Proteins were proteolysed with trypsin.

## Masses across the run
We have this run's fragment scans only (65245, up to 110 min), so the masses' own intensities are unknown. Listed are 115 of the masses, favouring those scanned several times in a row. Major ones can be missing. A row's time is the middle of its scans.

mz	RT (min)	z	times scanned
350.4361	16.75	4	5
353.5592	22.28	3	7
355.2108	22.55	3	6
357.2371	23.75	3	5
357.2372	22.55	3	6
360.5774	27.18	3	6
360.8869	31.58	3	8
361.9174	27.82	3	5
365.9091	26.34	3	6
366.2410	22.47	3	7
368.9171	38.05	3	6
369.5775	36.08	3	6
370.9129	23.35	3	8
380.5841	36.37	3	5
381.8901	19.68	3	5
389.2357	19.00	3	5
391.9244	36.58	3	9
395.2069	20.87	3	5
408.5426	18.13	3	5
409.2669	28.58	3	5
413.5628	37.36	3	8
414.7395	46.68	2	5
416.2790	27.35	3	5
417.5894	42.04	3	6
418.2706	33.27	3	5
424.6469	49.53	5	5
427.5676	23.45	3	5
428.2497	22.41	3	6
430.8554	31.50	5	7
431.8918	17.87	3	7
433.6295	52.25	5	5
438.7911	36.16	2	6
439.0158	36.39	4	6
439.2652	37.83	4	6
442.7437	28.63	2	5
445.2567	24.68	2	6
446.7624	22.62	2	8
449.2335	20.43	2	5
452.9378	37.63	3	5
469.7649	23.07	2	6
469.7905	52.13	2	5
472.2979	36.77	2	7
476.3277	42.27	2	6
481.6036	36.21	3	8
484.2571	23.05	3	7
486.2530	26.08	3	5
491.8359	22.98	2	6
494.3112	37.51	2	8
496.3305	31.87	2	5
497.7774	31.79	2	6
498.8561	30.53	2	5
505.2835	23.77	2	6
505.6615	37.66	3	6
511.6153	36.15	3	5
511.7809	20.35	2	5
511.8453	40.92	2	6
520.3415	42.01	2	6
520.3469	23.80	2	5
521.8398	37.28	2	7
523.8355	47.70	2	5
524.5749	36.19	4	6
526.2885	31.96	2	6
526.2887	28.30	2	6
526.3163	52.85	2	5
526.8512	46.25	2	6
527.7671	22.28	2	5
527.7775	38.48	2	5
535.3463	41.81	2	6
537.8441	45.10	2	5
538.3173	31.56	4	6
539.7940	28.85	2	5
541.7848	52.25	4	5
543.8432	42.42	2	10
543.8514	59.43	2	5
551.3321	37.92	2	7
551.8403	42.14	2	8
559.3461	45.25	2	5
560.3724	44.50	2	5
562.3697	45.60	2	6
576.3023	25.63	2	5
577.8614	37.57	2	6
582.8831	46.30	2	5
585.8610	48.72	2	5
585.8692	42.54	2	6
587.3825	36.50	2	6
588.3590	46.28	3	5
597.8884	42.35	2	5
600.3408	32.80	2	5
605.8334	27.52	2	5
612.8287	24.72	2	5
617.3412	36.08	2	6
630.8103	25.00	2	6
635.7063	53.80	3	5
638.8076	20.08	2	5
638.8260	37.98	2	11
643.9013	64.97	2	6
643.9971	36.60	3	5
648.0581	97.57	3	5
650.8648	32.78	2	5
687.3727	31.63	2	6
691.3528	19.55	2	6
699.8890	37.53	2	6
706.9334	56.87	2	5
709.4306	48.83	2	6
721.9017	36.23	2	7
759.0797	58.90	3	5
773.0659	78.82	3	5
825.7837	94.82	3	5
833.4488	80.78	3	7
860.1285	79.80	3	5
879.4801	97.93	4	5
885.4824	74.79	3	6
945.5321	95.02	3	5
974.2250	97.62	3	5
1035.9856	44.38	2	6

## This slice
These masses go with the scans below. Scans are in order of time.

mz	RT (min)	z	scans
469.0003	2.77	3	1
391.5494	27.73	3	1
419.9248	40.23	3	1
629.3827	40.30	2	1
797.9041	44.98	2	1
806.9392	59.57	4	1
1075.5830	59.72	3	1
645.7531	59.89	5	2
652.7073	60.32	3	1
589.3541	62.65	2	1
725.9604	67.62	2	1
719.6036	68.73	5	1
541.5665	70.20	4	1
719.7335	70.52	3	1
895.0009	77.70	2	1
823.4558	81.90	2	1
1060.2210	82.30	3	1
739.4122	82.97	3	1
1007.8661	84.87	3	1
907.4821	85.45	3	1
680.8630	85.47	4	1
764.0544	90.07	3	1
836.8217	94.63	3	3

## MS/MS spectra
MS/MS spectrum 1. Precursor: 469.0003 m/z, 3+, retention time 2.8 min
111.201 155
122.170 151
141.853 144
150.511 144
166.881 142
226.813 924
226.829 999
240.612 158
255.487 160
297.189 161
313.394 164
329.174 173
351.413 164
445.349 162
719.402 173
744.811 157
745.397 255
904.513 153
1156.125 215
Fragment ions: nothing assigned
Candidates, best first: unidentified

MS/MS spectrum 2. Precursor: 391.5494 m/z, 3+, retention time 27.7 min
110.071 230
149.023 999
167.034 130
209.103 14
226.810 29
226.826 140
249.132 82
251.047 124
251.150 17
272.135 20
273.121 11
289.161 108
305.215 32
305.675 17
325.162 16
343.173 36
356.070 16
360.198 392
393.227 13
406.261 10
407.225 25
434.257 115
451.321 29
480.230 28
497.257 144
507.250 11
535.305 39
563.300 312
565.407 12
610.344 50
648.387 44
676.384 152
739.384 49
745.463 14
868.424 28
Fragment ions:
mz,ion
289.161,y3 +GGR
360.198,y4 +A
497.257,y5 +H
249.132,y5 2+
610.344,y6 +L
305.675,y6 2+
739.384,y7 +E
434.257,b1 +[TMTpro]-Q[Deamidated]
563.300,b2 +E
676.384,b3 +L
407.225,b4 2+ +H
272.135,y3-NH3
343.173,y4-NH3
480.230,y5-NH3
406.261,a1
535.305,a2
648.387,a3
209.103,int HA
251.150,int LH
110.071,immonium H
305.215,tag ion
Candidates, best first: {"[TMTpro]-Q[Deamidated]ELHAGGR": "high, 99%"}

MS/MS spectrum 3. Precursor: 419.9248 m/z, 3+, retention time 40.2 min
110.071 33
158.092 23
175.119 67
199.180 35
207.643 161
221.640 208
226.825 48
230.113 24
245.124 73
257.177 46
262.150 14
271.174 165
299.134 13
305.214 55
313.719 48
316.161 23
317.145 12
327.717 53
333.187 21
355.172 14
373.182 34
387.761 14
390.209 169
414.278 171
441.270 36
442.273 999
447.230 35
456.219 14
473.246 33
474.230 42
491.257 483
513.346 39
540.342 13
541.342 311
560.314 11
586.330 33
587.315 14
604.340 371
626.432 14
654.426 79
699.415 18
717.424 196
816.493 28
Fragment ions:
mz,ion
175.119,y1 +R
262.150,y2 +S
333.187,y3 +A
390.209,y4 +G
491.257,y5 +T
604.340,y6 +I
717.424,y7 +L
816.493,y8 +V
442.273,b1 +[TMTpro]-H
221.640,b1 2+
541.342,b2 +V
271.174,b2 2+
654.426,b3 +L
327.717,b3 2+
158.092,y1-NH3
245.124,y2-NH3
316.161,y3-NH3
373.182,y4-NH3
473.246,y5-H2O
474.230,y5-NH3
586.330,y6-H2O
587.315,y6-NH3
699.415,y7-H2O
414.278,a1
513.346,a2
626.432,a3
230.113,int TGA
317.145,int TGAS
110.071,immonium H
305.214,tag ion
Candidates, best first: {"[TMTpro]-HVLITGASR": "high, 99%"}

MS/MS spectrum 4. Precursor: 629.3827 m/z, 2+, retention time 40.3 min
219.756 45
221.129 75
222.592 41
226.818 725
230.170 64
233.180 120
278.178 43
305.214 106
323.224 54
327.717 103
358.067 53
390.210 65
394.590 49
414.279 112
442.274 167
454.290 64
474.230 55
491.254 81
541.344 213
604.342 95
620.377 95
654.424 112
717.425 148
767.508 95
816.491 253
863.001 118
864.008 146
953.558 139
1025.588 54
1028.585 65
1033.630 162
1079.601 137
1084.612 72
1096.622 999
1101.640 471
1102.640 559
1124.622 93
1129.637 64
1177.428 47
Same neutral mass as scan 3, at another charge and at about the same time. The peaks in common include that scan's b1, b2, b3, y4, y5, y6, y7 and y8.
Fragment ions:
mz,ion
390.210,y4
491.254,y5 +T
604.342,y6 +I
717.425,y7 +L
816.491,y8 +V
442.274,b1 +[TMTpro]-H
541.344,b2 +V
654.424,b3 +L
767.508,b4 +I
474.230,y5-NH3
454.290,b6-H2O 2+
414.279,a1
620.377,p-H2O 2+
305.214,tag ion
Candidates, best first: {"[TMTpro]-HVLITGASR": "high, 99%"}

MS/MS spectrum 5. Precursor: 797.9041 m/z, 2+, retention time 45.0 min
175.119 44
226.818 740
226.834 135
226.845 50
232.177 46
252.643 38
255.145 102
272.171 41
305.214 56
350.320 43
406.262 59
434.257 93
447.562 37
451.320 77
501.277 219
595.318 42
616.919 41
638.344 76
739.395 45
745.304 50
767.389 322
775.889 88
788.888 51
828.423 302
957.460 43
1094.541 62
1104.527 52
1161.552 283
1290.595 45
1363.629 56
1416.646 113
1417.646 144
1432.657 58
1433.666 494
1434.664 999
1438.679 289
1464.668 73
Fragment ions:
mz,ion
175.119,y1 +R
272.171,y2 +P
501.277,y4 +TQ
828.423,y7 +PTE
957.460,y8 +Q[Deamidated]
1104.527,y9 +F
1161.552,y10 +G
434.257,b1 +[TMTpro]-E
638.344,b3 +GF
767.389,b4 +Q[Deamidated]
1094.541,b7 +PTE
255.145,y2-NH3
406.262,a1
739.395,a4
788.888,p-H2O 2+
305.214,tag ion
Candidates, best first: {"[TMTpro]-EGFQ[Deamidated]PTETQPR": "high, 99%"}

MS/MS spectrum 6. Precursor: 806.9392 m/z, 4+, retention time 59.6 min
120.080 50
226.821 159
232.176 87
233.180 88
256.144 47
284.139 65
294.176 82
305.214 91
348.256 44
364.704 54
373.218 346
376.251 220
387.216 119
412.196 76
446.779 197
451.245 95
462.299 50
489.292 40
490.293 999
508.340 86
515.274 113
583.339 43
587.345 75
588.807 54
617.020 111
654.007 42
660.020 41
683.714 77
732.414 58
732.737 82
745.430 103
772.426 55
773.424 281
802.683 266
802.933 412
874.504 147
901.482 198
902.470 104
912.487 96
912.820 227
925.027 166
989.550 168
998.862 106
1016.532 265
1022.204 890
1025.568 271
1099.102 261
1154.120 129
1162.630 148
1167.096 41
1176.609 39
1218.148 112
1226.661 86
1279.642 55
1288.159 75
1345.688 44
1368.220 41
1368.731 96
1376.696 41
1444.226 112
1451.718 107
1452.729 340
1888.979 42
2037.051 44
Fragment ions:
mz,ion
508.340,y2 +GK[TMTpro]
446.779,y5 2+ +RVE
874.504,y10 2+
583.339,y10 3+
925.027,y11 2+ +T
617.020,y11 3+
989.550,y12 2+ +E
683.714,y13 3+ +A
732.737,y14 3+ +F
1162.630,y15 2+ +Q
1226.661,y16 2+ +Q
1368.220,y18 2+ +PW
912.487,y18 3+
376.251,b1 +[TMTpro]-A
490.293,b2 +N
587.345,b3 +P
773.424,b4 +W
901.482,b5 +Q
1176.609,b7 +QF
1376.696,b9 +AE
1167.096,b15 2+
1154.120,y15-NH3 2+
1218.148,y16-NH3 2+
348.256,a1
462.299,a2
745.430,a4
802.683,p-NH3 4+
256.144,int PW-CO
284.139,int PW
412.196,int PWQ
120.080,immonium F
305.214,tag ion
802.933,p-NH3 4+ isotope
912.820,y18 3+ isotope
1368.731,y18 2+ isotope
Candidates, best first: {"[TMTpro]-ANPWQQFAETHNK[TMTpro]GDRVEGK[TMTpro]": "high, 99%"}

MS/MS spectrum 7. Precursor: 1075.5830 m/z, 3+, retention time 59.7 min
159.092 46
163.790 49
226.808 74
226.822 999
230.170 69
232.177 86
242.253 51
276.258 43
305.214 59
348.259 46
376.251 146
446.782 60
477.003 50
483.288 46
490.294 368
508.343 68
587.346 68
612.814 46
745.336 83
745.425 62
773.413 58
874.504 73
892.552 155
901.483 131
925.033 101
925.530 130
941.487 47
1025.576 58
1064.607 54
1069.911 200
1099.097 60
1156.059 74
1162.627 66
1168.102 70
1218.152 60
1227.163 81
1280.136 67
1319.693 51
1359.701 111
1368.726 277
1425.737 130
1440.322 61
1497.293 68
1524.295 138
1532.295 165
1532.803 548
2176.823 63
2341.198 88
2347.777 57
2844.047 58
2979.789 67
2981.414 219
Same neutral mass as scan 6, at another charge and at about the same time. Recurring here: that scan's b3, b4, b5, y2, y5 2+, y10 2+, y11 2+ and y15 2+.
Fragment ions:
mz,ion
508.343,y2 +GK[TMTpro]
892.552,y5 +RVE
446.782,y5 2+
1064.607,y7 +GD
874.504,y10 2+ +HNK[TMTpro]
925.033,y11 2+ +T
1162.627,y15 2+
1319.693,y17 2+ +WQ
376.251,b1 +[TMTpro]-A
490.294,b2 +N
587.346,b3 +P
773.413,b4 +W
901.483,b5 +Q
1218.152,y16-NH3 2+
1359.701,y18-NH3 2+
348.259,a1
745.425,a4
1069.911,p-NH3 3+
159.092,immonium W
305.214,tag ion
925.530,y11 2+ isotope
Candidates, best first: {"[TMTpro]-ANPWQQFAETHNK[TMTpro]GDRVEGK[TMTpro]": "high, 99%"}

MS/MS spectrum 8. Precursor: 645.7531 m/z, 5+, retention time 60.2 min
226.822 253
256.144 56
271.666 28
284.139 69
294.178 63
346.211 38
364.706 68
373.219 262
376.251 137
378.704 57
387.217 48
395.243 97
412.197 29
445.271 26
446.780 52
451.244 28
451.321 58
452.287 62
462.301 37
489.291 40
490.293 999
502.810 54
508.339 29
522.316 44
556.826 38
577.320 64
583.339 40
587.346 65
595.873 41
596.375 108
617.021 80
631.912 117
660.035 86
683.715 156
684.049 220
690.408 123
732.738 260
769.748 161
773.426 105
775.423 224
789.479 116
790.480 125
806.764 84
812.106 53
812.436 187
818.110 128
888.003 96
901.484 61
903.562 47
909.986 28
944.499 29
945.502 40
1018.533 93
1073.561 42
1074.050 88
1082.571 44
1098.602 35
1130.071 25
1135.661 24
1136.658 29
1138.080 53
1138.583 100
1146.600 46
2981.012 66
The same neutral mass as scan 6, at another charge. Shared peaks include scan 6's b4, b5, y2, y5 2+, y10 3+, y11 3+, y13 3+ and y14 3+.
Fragment ions:
mz,ion
451.321,y1 +K[TMTpro]
508.339,y2 +G
446.780,y5 2+ +RVE
583.339,y10 3+
617.021,y11 3+ +T
660.035,y12 3+ +E
683.715,y13 3+ +A
1098.602,y14 2+ +F
732.738,y14 3+
775.423,y15 3+ +Q
818.110,y16 3+ +Q
376.251,b1 +[TMTpro]-A
490.293,b2 +N
587.346,b3 +P
773.426,b4 +W
901.484,b5 +Q
462.301,a2
256.144,int PW-CO
284.139,int PW
412.197,int PWQ
684.049,y13 3+ isotope
Candidates, best first: {"[TMTpro]-ANPWQQFAETHNK[TMTpro]GDRVEGK[TMTpro]": "high, 99%"}

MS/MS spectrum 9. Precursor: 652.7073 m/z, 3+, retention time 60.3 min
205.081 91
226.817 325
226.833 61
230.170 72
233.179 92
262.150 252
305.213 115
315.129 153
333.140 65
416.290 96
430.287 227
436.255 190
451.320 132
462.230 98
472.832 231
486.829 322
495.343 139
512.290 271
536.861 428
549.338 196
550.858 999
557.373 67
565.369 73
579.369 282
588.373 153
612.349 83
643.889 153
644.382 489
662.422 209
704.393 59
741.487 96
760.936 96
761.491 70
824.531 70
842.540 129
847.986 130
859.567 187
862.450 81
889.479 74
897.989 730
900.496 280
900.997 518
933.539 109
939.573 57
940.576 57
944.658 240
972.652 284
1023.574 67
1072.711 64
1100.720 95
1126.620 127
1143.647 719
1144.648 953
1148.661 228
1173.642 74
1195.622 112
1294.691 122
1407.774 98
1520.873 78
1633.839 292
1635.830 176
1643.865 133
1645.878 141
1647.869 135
Fragment ions:
mz,ion
262.150,y2 +SR
462.230,y4 +AE
1023.574,y6 +K[TMTpro]E
512.290,y6 2+
1195.622,y8 +GD
1294.691,y9 +V
1407.774,y10 +I
704.393,y10 2+
760.936,y11 2+ +I
436.255,b1 +[TMTpro]-M
549.338,b2 +I
662.422,b3 +I
761.491,b4 +V
933.539,b6 +GD
847.986,b10 2+
305.213,tag ion
Candidates, best first: {"[TMTpro]-MIIVGDK[TMTpro]EAESR": "high, 99%"}

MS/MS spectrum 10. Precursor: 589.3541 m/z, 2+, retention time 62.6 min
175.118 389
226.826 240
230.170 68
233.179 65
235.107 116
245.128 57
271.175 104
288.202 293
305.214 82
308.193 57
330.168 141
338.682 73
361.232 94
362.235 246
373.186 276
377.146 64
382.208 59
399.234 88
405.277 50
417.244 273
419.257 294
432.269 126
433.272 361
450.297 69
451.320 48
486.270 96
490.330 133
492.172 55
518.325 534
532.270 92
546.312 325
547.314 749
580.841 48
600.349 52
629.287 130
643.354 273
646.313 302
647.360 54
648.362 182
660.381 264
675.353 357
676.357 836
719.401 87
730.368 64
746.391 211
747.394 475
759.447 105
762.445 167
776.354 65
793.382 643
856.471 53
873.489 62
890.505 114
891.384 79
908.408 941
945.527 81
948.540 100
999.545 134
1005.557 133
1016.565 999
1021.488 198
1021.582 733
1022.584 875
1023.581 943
Fragment ions:
mz,ion
175.118,y1 +R
288.202,y2 +L
660.381,y5 +PFQ
759.447,y6 +V
419.257,b1 +[TMTpro]-N
518.325,b2 +V
762.445,b4 +PF
890.505,b5 +Q
271.175,y2-NH3
399.234,y3-NH3
643.354,y5-NH3
490.330,a2
580.841,p-NH3 2+
373.186,int PFQ
486.270,int PFQL
305.214,tag ion
Candidates, best first: {"[TMTpro]-NVPFQLR": "fairly high, 95%"}
Another precursor seems to contribute: [TMTpro]-GANEAIDFNDELR (3+), giving y3 417.244, b2 433.272, y4 532.270, b3 547.314, y5 646.313, b4 676.357, b5 747.394, y6 793.382, y7 908.408, y8 1021.488

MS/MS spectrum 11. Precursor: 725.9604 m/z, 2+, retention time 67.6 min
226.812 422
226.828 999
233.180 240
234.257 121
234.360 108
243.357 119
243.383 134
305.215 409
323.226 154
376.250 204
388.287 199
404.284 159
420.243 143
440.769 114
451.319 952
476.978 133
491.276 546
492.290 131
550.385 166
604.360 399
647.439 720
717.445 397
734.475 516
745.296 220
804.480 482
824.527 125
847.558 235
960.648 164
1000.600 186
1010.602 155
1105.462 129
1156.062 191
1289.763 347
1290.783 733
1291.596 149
Fragment ions:
mz,ion
451.319,y1 +K[TMTpro]
550.385,y2 +V
647.439,y3 +P
734.475,y4 +S
847.558,y5 +L
960.648,y6 +I
376.250,b1 +[TMTpro]-A
491.276,b2 +D
604.360,b3 +I
717.445,b4 +L
804.480,b5 +S
1000.600,b7 +PV
305.215,tag ion
Candidates, best first: {"[TMTpro]-ADILSPVK[TMTpro]": "high, 99%"}

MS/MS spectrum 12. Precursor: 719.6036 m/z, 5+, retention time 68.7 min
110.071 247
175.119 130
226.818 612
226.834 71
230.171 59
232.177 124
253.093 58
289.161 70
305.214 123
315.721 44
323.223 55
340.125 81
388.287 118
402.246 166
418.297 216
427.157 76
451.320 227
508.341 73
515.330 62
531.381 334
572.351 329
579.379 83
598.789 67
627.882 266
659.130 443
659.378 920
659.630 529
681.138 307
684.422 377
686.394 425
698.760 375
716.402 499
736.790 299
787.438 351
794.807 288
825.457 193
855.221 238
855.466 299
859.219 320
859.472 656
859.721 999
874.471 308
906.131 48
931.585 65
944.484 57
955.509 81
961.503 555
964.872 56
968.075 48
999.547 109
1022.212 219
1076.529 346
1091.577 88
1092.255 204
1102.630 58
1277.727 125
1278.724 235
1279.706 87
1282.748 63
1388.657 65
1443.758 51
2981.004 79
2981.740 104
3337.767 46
Fragment ions:
mz,ion
175.119,y1 +R
289.161,y2 +N
402.246,y3 +I
515.330,y4 +L
572.351,y5 +G
686.394,y6 +N
787.438,y7 +T
874.471,y8 +S
961.503,y9 +S
1076.529,y10 +D
418.297,b1 +[TMTpro]-I
531.381,b2 +L
698.760,b10 3+
944.484,y9-NH3
598.789,y11-NH3 2+
340.125,int SHD
427.157,int SSHD
110.071,immonium H
305.214,tag ion
Candidates, best first: {"[TMTpro]-ILPELK[TMTpro]DDK[TMTpro]EISSHDSSTNGLINR": "high, 99%"}

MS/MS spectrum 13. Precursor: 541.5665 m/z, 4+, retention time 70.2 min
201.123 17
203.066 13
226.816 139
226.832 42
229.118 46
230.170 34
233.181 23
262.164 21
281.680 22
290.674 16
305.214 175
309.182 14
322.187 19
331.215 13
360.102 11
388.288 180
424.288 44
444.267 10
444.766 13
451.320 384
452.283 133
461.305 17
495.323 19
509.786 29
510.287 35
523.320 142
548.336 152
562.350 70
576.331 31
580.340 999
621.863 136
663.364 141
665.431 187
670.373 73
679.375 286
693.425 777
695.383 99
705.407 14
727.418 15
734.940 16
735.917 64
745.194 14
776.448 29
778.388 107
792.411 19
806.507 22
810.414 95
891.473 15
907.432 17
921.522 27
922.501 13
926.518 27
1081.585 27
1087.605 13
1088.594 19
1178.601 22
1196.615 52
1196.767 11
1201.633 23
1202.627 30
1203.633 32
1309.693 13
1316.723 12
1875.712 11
Fragment ions:
mz,ion
451.320,y1 +K[TMTpro]
695.383,y3 +DE
810.414,y4 +D
621.863,y5 2+ +K[TMTpro]
679.375,y6 2+ +D
735.917,y7 2+ +I
452.283,b1 +[TMTpro]-F
523.320,b2 +A
580.340,b3 +G
693.425,b4 +L
806.507,b5 +I
734.940,b8 2+ +DK[TMTpro]D
562.350,y2-H2O
281.680,y2-H2O 2+
792.411,y4-H2O
670.373,y6-H2O 2+
424.288,a1
495.323,a2
665.431,a4
201.123,int ID-CO
229.118,int ID
360.102,int DDE
548.336,int DK[TMTpro]
663.364,int DK[TMTpro]D
776.448,int IDK[TMTpro]D
778.388,int DK[TMTpro]DD
305.214,tag ion
Candidates, best first: {"[TMTpro]-FAGLIDK[TMTpro]DDEK[TMTpro]": "high, 99%"}

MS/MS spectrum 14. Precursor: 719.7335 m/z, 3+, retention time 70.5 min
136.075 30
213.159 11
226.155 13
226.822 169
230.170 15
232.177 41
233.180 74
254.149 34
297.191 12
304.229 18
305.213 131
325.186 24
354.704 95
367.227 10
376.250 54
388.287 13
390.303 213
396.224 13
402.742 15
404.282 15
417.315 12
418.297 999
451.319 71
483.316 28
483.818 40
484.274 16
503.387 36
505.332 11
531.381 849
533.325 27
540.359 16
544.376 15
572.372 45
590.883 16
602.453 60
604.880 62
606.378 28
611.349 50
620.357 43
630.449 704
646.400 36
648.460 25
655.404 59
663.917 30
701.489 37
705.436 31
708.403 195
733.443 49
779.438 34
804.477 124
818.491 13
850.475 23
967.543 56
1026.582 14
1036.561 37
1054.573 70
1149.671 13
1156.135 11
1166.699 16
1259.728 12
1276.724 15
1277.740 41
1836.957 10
Fragment ions:
mz,ion
451.319,y1 +K[TMTpro]
611.349,y2 +C[Carbamidomethyl]
708.403,y3 +P
354.704,y3 2+
779.438,y4 +A
850.475,y5 +A
533.325,b2 +[TMTpro]-DL
620.357,b3 +S
733.443,b4 +L
804.477,b5 +A
967.543,b6 +Y
1054.573,b7 +S
1036.561,b7-H2O
505.332,a2
1026.582,a7
136.075,immonium Y
305.213,tag ion
Candidates, best first: {"[TMTpro]-DLSLAYSPGVAAPC[Carbamidomethyl]K[TMTpro]": "high, 98%"}

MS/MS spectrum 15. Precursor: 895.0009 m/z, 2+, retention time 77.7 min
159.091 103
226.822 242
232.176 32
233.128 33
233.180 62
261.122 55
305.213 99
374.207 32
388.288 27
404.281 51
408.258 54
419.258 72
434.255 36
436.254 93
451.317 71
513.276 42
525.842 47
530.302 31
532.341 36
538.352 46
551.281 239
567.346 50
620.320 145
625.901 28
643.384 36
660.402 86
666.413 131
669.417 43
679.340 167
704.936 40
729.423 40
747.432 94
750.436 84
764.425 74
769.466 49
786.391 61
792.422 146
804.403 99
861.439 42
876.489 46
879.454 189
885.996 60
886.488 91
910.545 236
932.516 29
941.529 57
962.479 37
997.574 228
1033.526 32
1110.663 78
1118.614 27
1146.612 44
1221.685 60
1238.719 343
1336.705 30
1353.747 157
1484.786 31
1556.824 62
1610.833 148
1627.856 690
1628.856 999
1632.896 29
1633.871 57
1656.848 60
Fragment ions:
mz,ion
530.302,y4
643.384,y5 +L
910.545,y8 +PGL
997.574,y9 +S
1110.663,y10 +I
1238.719,y11 +Q
1353.747,y12 +D
436.254,b1 +[TMTpro]-M
551.281,b2 +D
679.340,b3 +Q
792.422,b4 +I
879.454,b5 +S
1033.526,b7 +PG
1146.612,b8 +L
513.276,y4-NH3
1221.685,y11-NH3
861.439,b5-H2O
408.258,a1
764.425,a4
1118.614,a8
885.996,p-H2O 2+
886.488,p-NH3 2+
305.213,tag ion
Candidates, best first: {"[TMTpro]-MDQISPGLLNQIR": "high, 99%"}

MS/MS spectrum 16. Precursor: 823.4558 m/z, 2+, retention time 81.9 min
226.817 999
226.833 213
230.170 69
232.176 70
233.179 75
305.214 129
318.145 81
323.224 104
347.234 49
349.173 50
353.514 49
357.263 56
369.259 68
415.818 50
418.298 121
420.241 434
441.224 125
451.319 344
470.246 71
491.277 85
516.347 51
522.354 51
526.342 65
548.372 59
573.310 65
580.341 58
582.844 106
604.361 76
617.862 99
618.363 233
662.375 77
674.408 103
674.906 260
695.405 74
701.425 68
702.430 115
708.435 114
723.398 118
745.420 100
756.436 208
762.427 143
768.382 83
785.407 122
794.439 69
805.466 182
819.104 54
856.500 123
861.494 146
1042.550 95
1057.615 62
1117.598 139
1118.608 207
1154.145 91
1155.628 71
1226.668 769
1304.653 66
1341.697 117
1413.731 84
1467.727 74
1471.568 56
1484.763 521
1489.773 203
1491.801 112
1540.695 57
Fragment ions:
mz,ion
785.407,y6
1042.550,y9 +SAV
1155.628,y10 +I
1226.668,y11 +A
420.241,b1 +[TMTpro]-N[Deamidated]
491.277,b2 +A
604.361,b3 +I
762.427,b5 +SA
861.494,b6 +V
1057.615,b8 +PV
441.224,y3-NH3
768.382,y6-NH3
305.214,tag ion
Candidates, best first: {"[TMTpro]-N[Deamidated]AISAVPVMPWR": "high, 99%"}

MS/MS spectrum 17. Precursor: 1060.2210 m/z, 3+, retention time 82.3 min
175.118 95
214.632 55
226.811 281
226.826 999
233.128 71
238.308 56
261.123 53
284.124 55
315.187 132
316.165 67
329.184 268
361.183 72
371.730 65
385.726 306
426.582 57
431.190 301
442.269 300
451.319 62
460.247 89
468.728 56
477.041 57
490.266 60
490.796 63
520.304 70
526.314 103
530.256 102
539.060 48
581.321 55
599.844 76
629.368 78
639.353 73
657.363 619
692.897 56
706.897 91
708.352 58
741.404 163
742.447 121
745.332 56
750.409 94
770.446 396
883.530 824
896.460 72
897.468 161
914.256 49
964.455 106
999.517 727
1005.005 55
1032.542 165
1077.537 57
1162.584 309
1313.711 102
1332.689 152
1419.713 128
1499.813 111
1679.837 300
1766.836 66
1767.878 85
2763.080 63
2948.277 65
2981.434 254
Fragment ions:
mz,ion
175.118,y1 +R
361.183,y3 +AD
460.247,y4 +V
999.517,y9
1162.584,y10 +Y
1332.689,y12 +GL
1419.713,y13 +S
1679.837,y15 +PY
520.304,b2 +[TMTpro]-QS
657.363,b3 +H
329.184,b3 2+
770.446,b4 +I
385.726,b4 2+
883.530,b5 +L
442.269,b5 2+
490.796,b6 2+ +P
526.314,b7 2+ +A
599.844,b8 2+ +F
1313.711,b9 +D
706.897,b10 2+ +V
1499.813,b11 +S
750.409,b11 2+
639.353,b3-H2O
741.404,b11-H2O 2+
629.368,a3
742.447,a4
233.128,int PY-CO
261.123,int PY
316.165,int PAF
431.190,int PAFD
530.256,int PAFDV
Candidates, best first: {"[TMTpro]-QSHILPAFDVSPYSGLYPNTQVVADR": "high, 99%"}

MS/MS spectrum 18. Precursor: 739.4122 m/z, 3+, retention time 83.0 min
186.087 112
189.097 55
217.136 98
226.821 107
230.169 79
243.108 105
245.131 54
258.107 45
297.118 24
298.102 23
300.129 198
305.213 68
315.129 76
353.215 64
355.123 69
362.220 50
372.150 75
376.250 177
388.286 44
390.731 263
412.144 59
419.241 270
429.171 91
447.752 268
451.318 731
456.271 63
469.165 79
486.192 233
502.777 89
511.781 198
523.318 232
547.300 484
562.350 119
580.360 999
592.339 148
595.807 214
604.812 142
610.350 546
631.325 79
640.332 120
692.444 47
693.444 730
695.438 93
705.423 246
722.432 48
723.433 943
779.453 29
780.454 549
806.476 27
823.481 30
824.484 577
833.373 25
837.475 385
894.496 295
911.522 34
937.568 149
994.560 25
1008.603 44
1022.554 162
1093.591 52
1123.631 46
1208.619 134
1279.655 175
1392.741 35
Fragment ions:
mz,ion
451.318,y1 +K[TMTpro]
580.360,y2 +E
693.444,y3 +L
824.484,y4 +M
937.568,y5 +L
1008.603,y6 +A
1123.631,y7 +D
376.250,b1 +[TMTpro]-A
523.318,b2 +F
610.350,b3 +S
723.433,b4 +I
780.454,b5 +G
837.475,b6 +G
894.496,b7 +G
1022.554,b8 +Q
1093.591,b9 +A
1208.619,b10 +D
1279.655,b11 +A
1392.741,b12 +L
562.350,y2-H2O
806.476,y4-H2O
592.339,b3-H2O
705.423,b4-H2O
695.438,a4
994.560,a8
186.087,int GQ
217.136,int LM-CO
243.108,int GGQ
245.131,int LM
258.107,int ADA
300.129,int GGGQ
315.129,int QAD
372.150,int GQAD
305.213,tag ion
Candidates, best first: {"[TMTpro]-AFSIGGGQADALMLEK[TMTpro]": "high, 99%"}

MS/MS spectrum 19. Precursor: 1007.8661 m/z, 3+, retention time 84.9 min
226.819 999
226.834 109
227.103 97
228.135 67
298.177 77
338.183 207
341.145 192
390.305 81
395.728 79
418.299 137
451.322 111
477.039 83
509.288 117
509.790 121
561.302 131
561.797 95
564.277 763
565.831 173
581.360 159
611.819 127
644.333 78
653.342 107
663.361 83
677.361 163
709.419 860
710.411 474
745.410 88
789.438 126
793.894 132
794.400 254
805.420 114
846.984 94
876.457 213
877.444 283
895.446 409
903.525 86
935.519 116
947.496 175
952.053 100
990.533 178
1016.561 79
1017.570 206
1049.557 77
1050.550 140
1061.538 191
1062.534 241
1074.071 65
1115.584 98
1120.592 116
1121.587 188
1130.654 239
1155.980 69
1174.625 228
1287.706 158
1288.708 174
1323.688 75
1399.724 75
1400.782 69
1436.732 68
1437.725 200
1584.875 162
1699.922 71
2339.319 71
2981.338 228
Fragment ions:
mz,ion
338.183,y2 +YR
564.277,y4 +PE
677.361,y5 +I
805.420,y6 +Q
876.457,y7 +A
947.496,y8 +A
1061.538,y9 +N
1174.625,y10 +L
1287.706,y11 +I
1400.782,y12 +L
1584.875,y14 +PS
418.299,b1 +[TMTpro]-L
581.360,b2 +Y
709.419,b3 +Q
935.519,b5 +PQ[Deamidated]
1050.550,b6 +D
1121.587,b7 +A
1323.688,b9 +TT
1437.725,b10 +N
789.438,b4-NH3
390.305,a1
298.177,int PSL
1062.534,y9 isotope
1288.708,y11 isotope
Candidates, best first: {"[TMTpro]-LYQPQ[Deamidated]DATTNPSLILNAAQIPEYR": "medium, 75%", "[TMTpro]-LYQ[Deamidated]PQDATTNPSLILNAAQIPEYR": "very low, 25%"}

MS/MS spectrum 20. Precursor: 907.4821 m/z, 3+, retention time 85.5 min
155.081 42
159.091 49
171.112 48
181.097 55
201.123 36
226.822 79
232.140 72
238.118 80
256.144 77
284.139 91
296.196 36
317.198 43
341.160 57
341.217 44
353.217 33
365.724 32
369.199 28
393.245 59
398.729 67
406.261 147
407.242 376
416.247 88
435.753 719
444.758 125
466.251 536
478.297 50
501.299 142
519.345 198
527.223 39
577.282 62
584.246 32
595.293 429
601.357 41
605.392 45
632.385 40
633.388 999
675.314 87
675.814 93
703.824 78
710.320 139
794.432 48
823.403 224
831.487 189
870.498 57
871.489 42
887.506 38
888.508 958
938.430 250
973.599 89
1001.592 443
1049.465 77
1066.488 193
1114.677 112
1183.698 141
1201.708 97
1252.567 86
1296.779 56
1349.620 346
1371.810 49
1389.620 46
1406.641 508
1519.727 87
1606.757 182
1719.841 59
Fragment ions:
mz,ion
232.140,y2 +GR
369.199,y3 +H
466.251,y4 +P
595.293,y5 +E
710.320,y6 +D
823.403,y7 +L
938.430,y8 +D
1066.488,y9 +Q
1252.567,y10 +W
1349.620,y11 +P
675.314,y11 2+
1406.641,y12 +G
703.824,y12 2+
1519.727,y13 +I
1606.757,y14 +S
1719.841,y15 +I
406.261,b1 +[TMTpro]-T
519.345,b2 +I
633.388,b3 +N
831.487,b5 +PT
888.508,b6 +G
1001.592,b7 +I
1114.677,b8 +I
1201.708,b9 +S
1371.810,b11 +IG
577.282,y5-H2O
1049.465,y9-NH3
1389.620,y12-NH3
870.498,b6-H2O
871.489,b6-NH3
1183.698,b9-H2O
1296.779,b10-H2O
605.392,a3
973.599,a7
155.081,int GP
171.112,int GI
201.123,int IS
256.144,int PW-CO
284.139,int PW
341.160,int GPW
527.223,int PWQD
159.091,immonium W
675.814,y11 2+ isotope
Candidates, best first: {"[TMTpro]-TINPTGIISIGPWQDLDEPHGR": "high, 99%"}

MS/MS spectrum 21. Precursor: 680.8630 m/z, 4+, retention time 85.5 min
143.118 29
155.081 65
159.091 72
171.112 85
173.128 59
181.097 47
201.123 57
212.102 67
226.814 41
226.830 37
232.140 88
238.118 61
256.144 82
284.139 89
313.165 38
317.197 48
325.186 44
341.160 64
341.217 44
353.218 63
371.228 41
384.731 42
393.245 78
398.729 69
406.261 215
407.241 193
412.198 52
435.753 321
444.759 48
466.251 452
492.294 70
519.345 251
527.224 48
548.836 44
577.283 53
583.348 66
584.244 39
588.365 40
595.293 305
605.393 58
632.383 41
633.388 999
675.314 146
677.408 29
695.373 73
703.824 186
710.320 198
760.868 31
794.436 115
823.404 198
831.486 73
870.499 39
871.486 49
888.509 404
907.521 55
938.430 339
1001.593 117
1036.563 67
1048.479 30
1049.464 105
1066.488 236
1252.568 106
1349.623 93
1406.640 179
Same neutral mass as scan 20, at another charge and at about the same time. Recurring here: scan 20's y7, y8, y9, y10, y11, y11 2+, y12 and y12 2+.
Fragment ions:
mz,ion
232.140,y2 +GR
466.251,y4 +PH
595.293,y5 +E
710.320,y6 +D
823.404,y7 +L
938.430,y8 +D
1066.488,y9 +Q
1252.568,y10 +W
1349.623,y11 +P
675.314,y11 2+
1406.640,y12 +G
703.824,y12 2+
406.261,b1 +[TMTpro]-T
519.345,b2 +I
633.388,b3 +N
831.486,b5 +PT
888.509,b6 +G
1001.593,b7 +I
577.283,y5-H2O
1048.479,y9-H2O
1049.464,y9-NH3
870.499,b6-H2O
871.486,b6-NH3
605.393,a3
143.118,int GI-CO
155.081,int GP
171.112,int GI
173.128,int IS-CO
201.123,int IS
212.102,int NP
256.144,int PW-CO
284.139,int PW
325.186,int INP
341.160,int GPW
371.228,int GIIS
412.198,int PWQ
527.224,int PWQD
159.091,immonium W
Candidates, best first: {"[TMTpro]-TINPTGIISIGPWQDLDEPHGR": "high, 99%"}

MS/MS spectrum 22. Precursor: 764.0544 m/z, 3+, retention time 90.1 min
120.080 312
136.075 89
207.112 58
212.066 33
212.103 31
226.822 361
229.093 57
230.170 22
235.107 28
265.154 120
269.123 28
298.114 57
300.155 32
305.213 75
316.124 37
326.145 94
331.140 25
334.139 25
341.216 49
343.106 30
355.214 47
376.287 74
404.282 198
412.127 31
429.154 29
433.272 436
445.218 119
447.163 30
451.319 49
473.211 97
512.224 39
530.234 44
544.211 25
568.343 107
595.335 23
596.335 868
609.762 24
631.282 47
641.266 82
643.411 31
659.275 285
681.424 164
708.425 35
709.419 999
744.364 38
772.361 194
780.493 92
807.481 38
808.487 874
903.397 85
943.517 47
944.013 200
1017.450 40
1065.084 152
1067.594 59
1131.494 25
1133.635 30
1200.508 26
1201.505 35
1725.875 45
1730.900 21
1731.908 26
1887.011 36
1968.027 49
Fragment ions:
mz,ion
265.154,y2 +FV
433.272,b1 +[TMTpro]-Q
596.335,b2 +Y
709.419,b3 +I
808.487,b4 +V
1133.635,b9
568.343,a2
681.424,a3
780.493,a4
207.112,int SF-CO
212.103,int PGG
229.093,int NN
235.107,int SF
269.123,int PGGG
298.114,int NNS-H2O
300.155,int GEI
316.124,int NNS
326.145,int PGGGG
334.139,int FGE
447.163,int MNNS
473.211,int PGGGGF
120.080,immonium F
136.075,immonium Y
305.213,tag ion
Candidates, best first: {"[TMTpro]-QYIVPGGGGFGEIMNNSFV": "fairly high, 85%", "none of these": "very low, 15%"}

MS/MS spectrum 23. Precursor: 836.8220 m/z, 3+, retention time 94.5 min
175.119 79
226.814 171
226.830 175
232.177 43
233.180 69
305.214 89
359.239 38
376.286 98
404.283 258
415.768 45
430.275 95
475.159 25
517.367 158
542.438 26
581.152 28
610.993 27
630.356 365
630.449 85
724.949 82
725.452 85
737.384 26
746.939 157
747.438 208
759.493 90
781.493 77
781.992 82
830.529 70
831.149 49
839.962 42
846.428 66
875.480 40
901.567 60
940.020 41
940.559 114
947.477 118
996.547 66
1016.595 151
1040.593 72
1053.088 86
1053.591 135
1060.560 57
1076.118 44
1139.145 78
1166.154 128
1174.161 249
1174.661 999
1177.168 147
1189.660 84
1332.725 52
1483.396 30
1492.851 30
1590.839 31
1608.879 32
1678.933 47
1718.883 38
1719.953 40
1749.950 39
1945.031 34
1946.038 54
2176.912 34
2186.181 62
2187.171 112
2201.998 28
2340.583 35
Fragment ions:
mz,ion
175.119,y1 +R
359.239,y3 +LA
430.275,y4 +A
630.356,y6 +AE
846.428,y8 +TD
947.477,y9 +T
1060.560,y10 +L
1492.851,y11 +K[TMTpro]
746.939,y11 2+
1678.933,y13 +AD
839.962,y13 2+
1749.950,y14 +A
875.480,y14 2+
996.547,y16 2+ +LE
1053.088,y17 2+ +L
404.283,b1 +[TMTpro]-V
517.367,b2 +L
630.449,b3 +L
759.493,b4 +E
830.529,b5 +A
901.567,b6 +A
1016.595,b7 +D
724.949,b8 2+ +K[TMTpro]
781.493,b9 2+ +L
376.286,a1
831.149,p-NH3 3+
305.214,tag ion
725.452,b8 2+ isotope
747.438,y11 2+ isotope
781.992,b9 2+ isotope
1053.591,y17 2+ isotope
Candidates, best first: {"[TMTpro]-VLLEAADK[TMTpro]LTTDAEALAR": "high, 99%"}

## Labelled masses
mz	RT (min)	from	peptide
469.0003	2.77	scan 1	unlabelled
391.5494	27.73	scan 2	[TMTpro]-Q[Deamidated]ELHAGGR
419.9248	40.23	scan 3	[TMTpro]-HVLITGASR
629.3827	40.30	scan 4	[TMTpro]-HVLITGASR
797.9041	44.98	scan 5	[TMTpro]-EGFQ[Deamidated]PTETQPR
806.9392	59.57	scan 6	[TMTpro]-ANPWQQFAETHNK[TMTpro]GDRVEGK[TMTpro]
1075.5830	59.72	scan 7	[TMTpro]-ANPWQQFAETHNK[TMTpro]GDRVEGK[TMTpro]
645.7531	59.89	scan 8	[TMTpro]-ANPWQQFAETHNK[TMTpro]GDRVEGK[TMTpro]
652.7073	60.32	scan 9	[TMTpro]-MIIVGDK[TMTpro]EAESR
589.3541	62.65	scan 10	[TMTpro]-NVPFQLR
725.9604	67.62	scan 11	[TMTpro]-ADILSPVK[TMTpro]
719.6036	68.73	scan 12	[TMTpro]-ILPELK[TMTpro]DDK[TMTpro]EISSHDSSTNGLINR
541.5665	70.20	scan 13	[TMTpro]-FAGLIDK[TMTpro]DDEK[TMTpro]
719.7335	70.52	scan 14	[TMTpro]-DLSLAYSPGVAAPC[Carbamidomethyl]K[TMTpro]
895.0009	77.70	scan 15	[TMTpro]-MDQISPGLLNQIR
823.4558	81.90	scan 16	[TMTpro]-N[Deamidated]AISAVPVMPWR
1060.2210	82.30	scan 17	[TMTpro]-QSHILPAFDVSPYSGLYPNTQVVADR
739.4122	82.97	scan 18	[TMTpro]-AFSIGGGQADALMLEK[TMTpro]
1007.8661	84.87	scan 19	[TMTpro]-LYQPQ[Deamidated]DATTNPSLILNAAQIPEYR (site uncertain)
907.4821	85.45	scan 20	[TMTpro]-TINPTGIISIGPWQDLDEPHGR
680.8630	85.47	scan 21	[TMTpro]-TINPTGIISIGPWQDLDEPHGR
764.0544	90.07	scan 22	[TMTpro]-QYIVPGGGGFGEIMNNSFV
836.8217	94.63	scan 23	[TMTpro]-VLLEAADK[TMTpro]LTTDAEALAR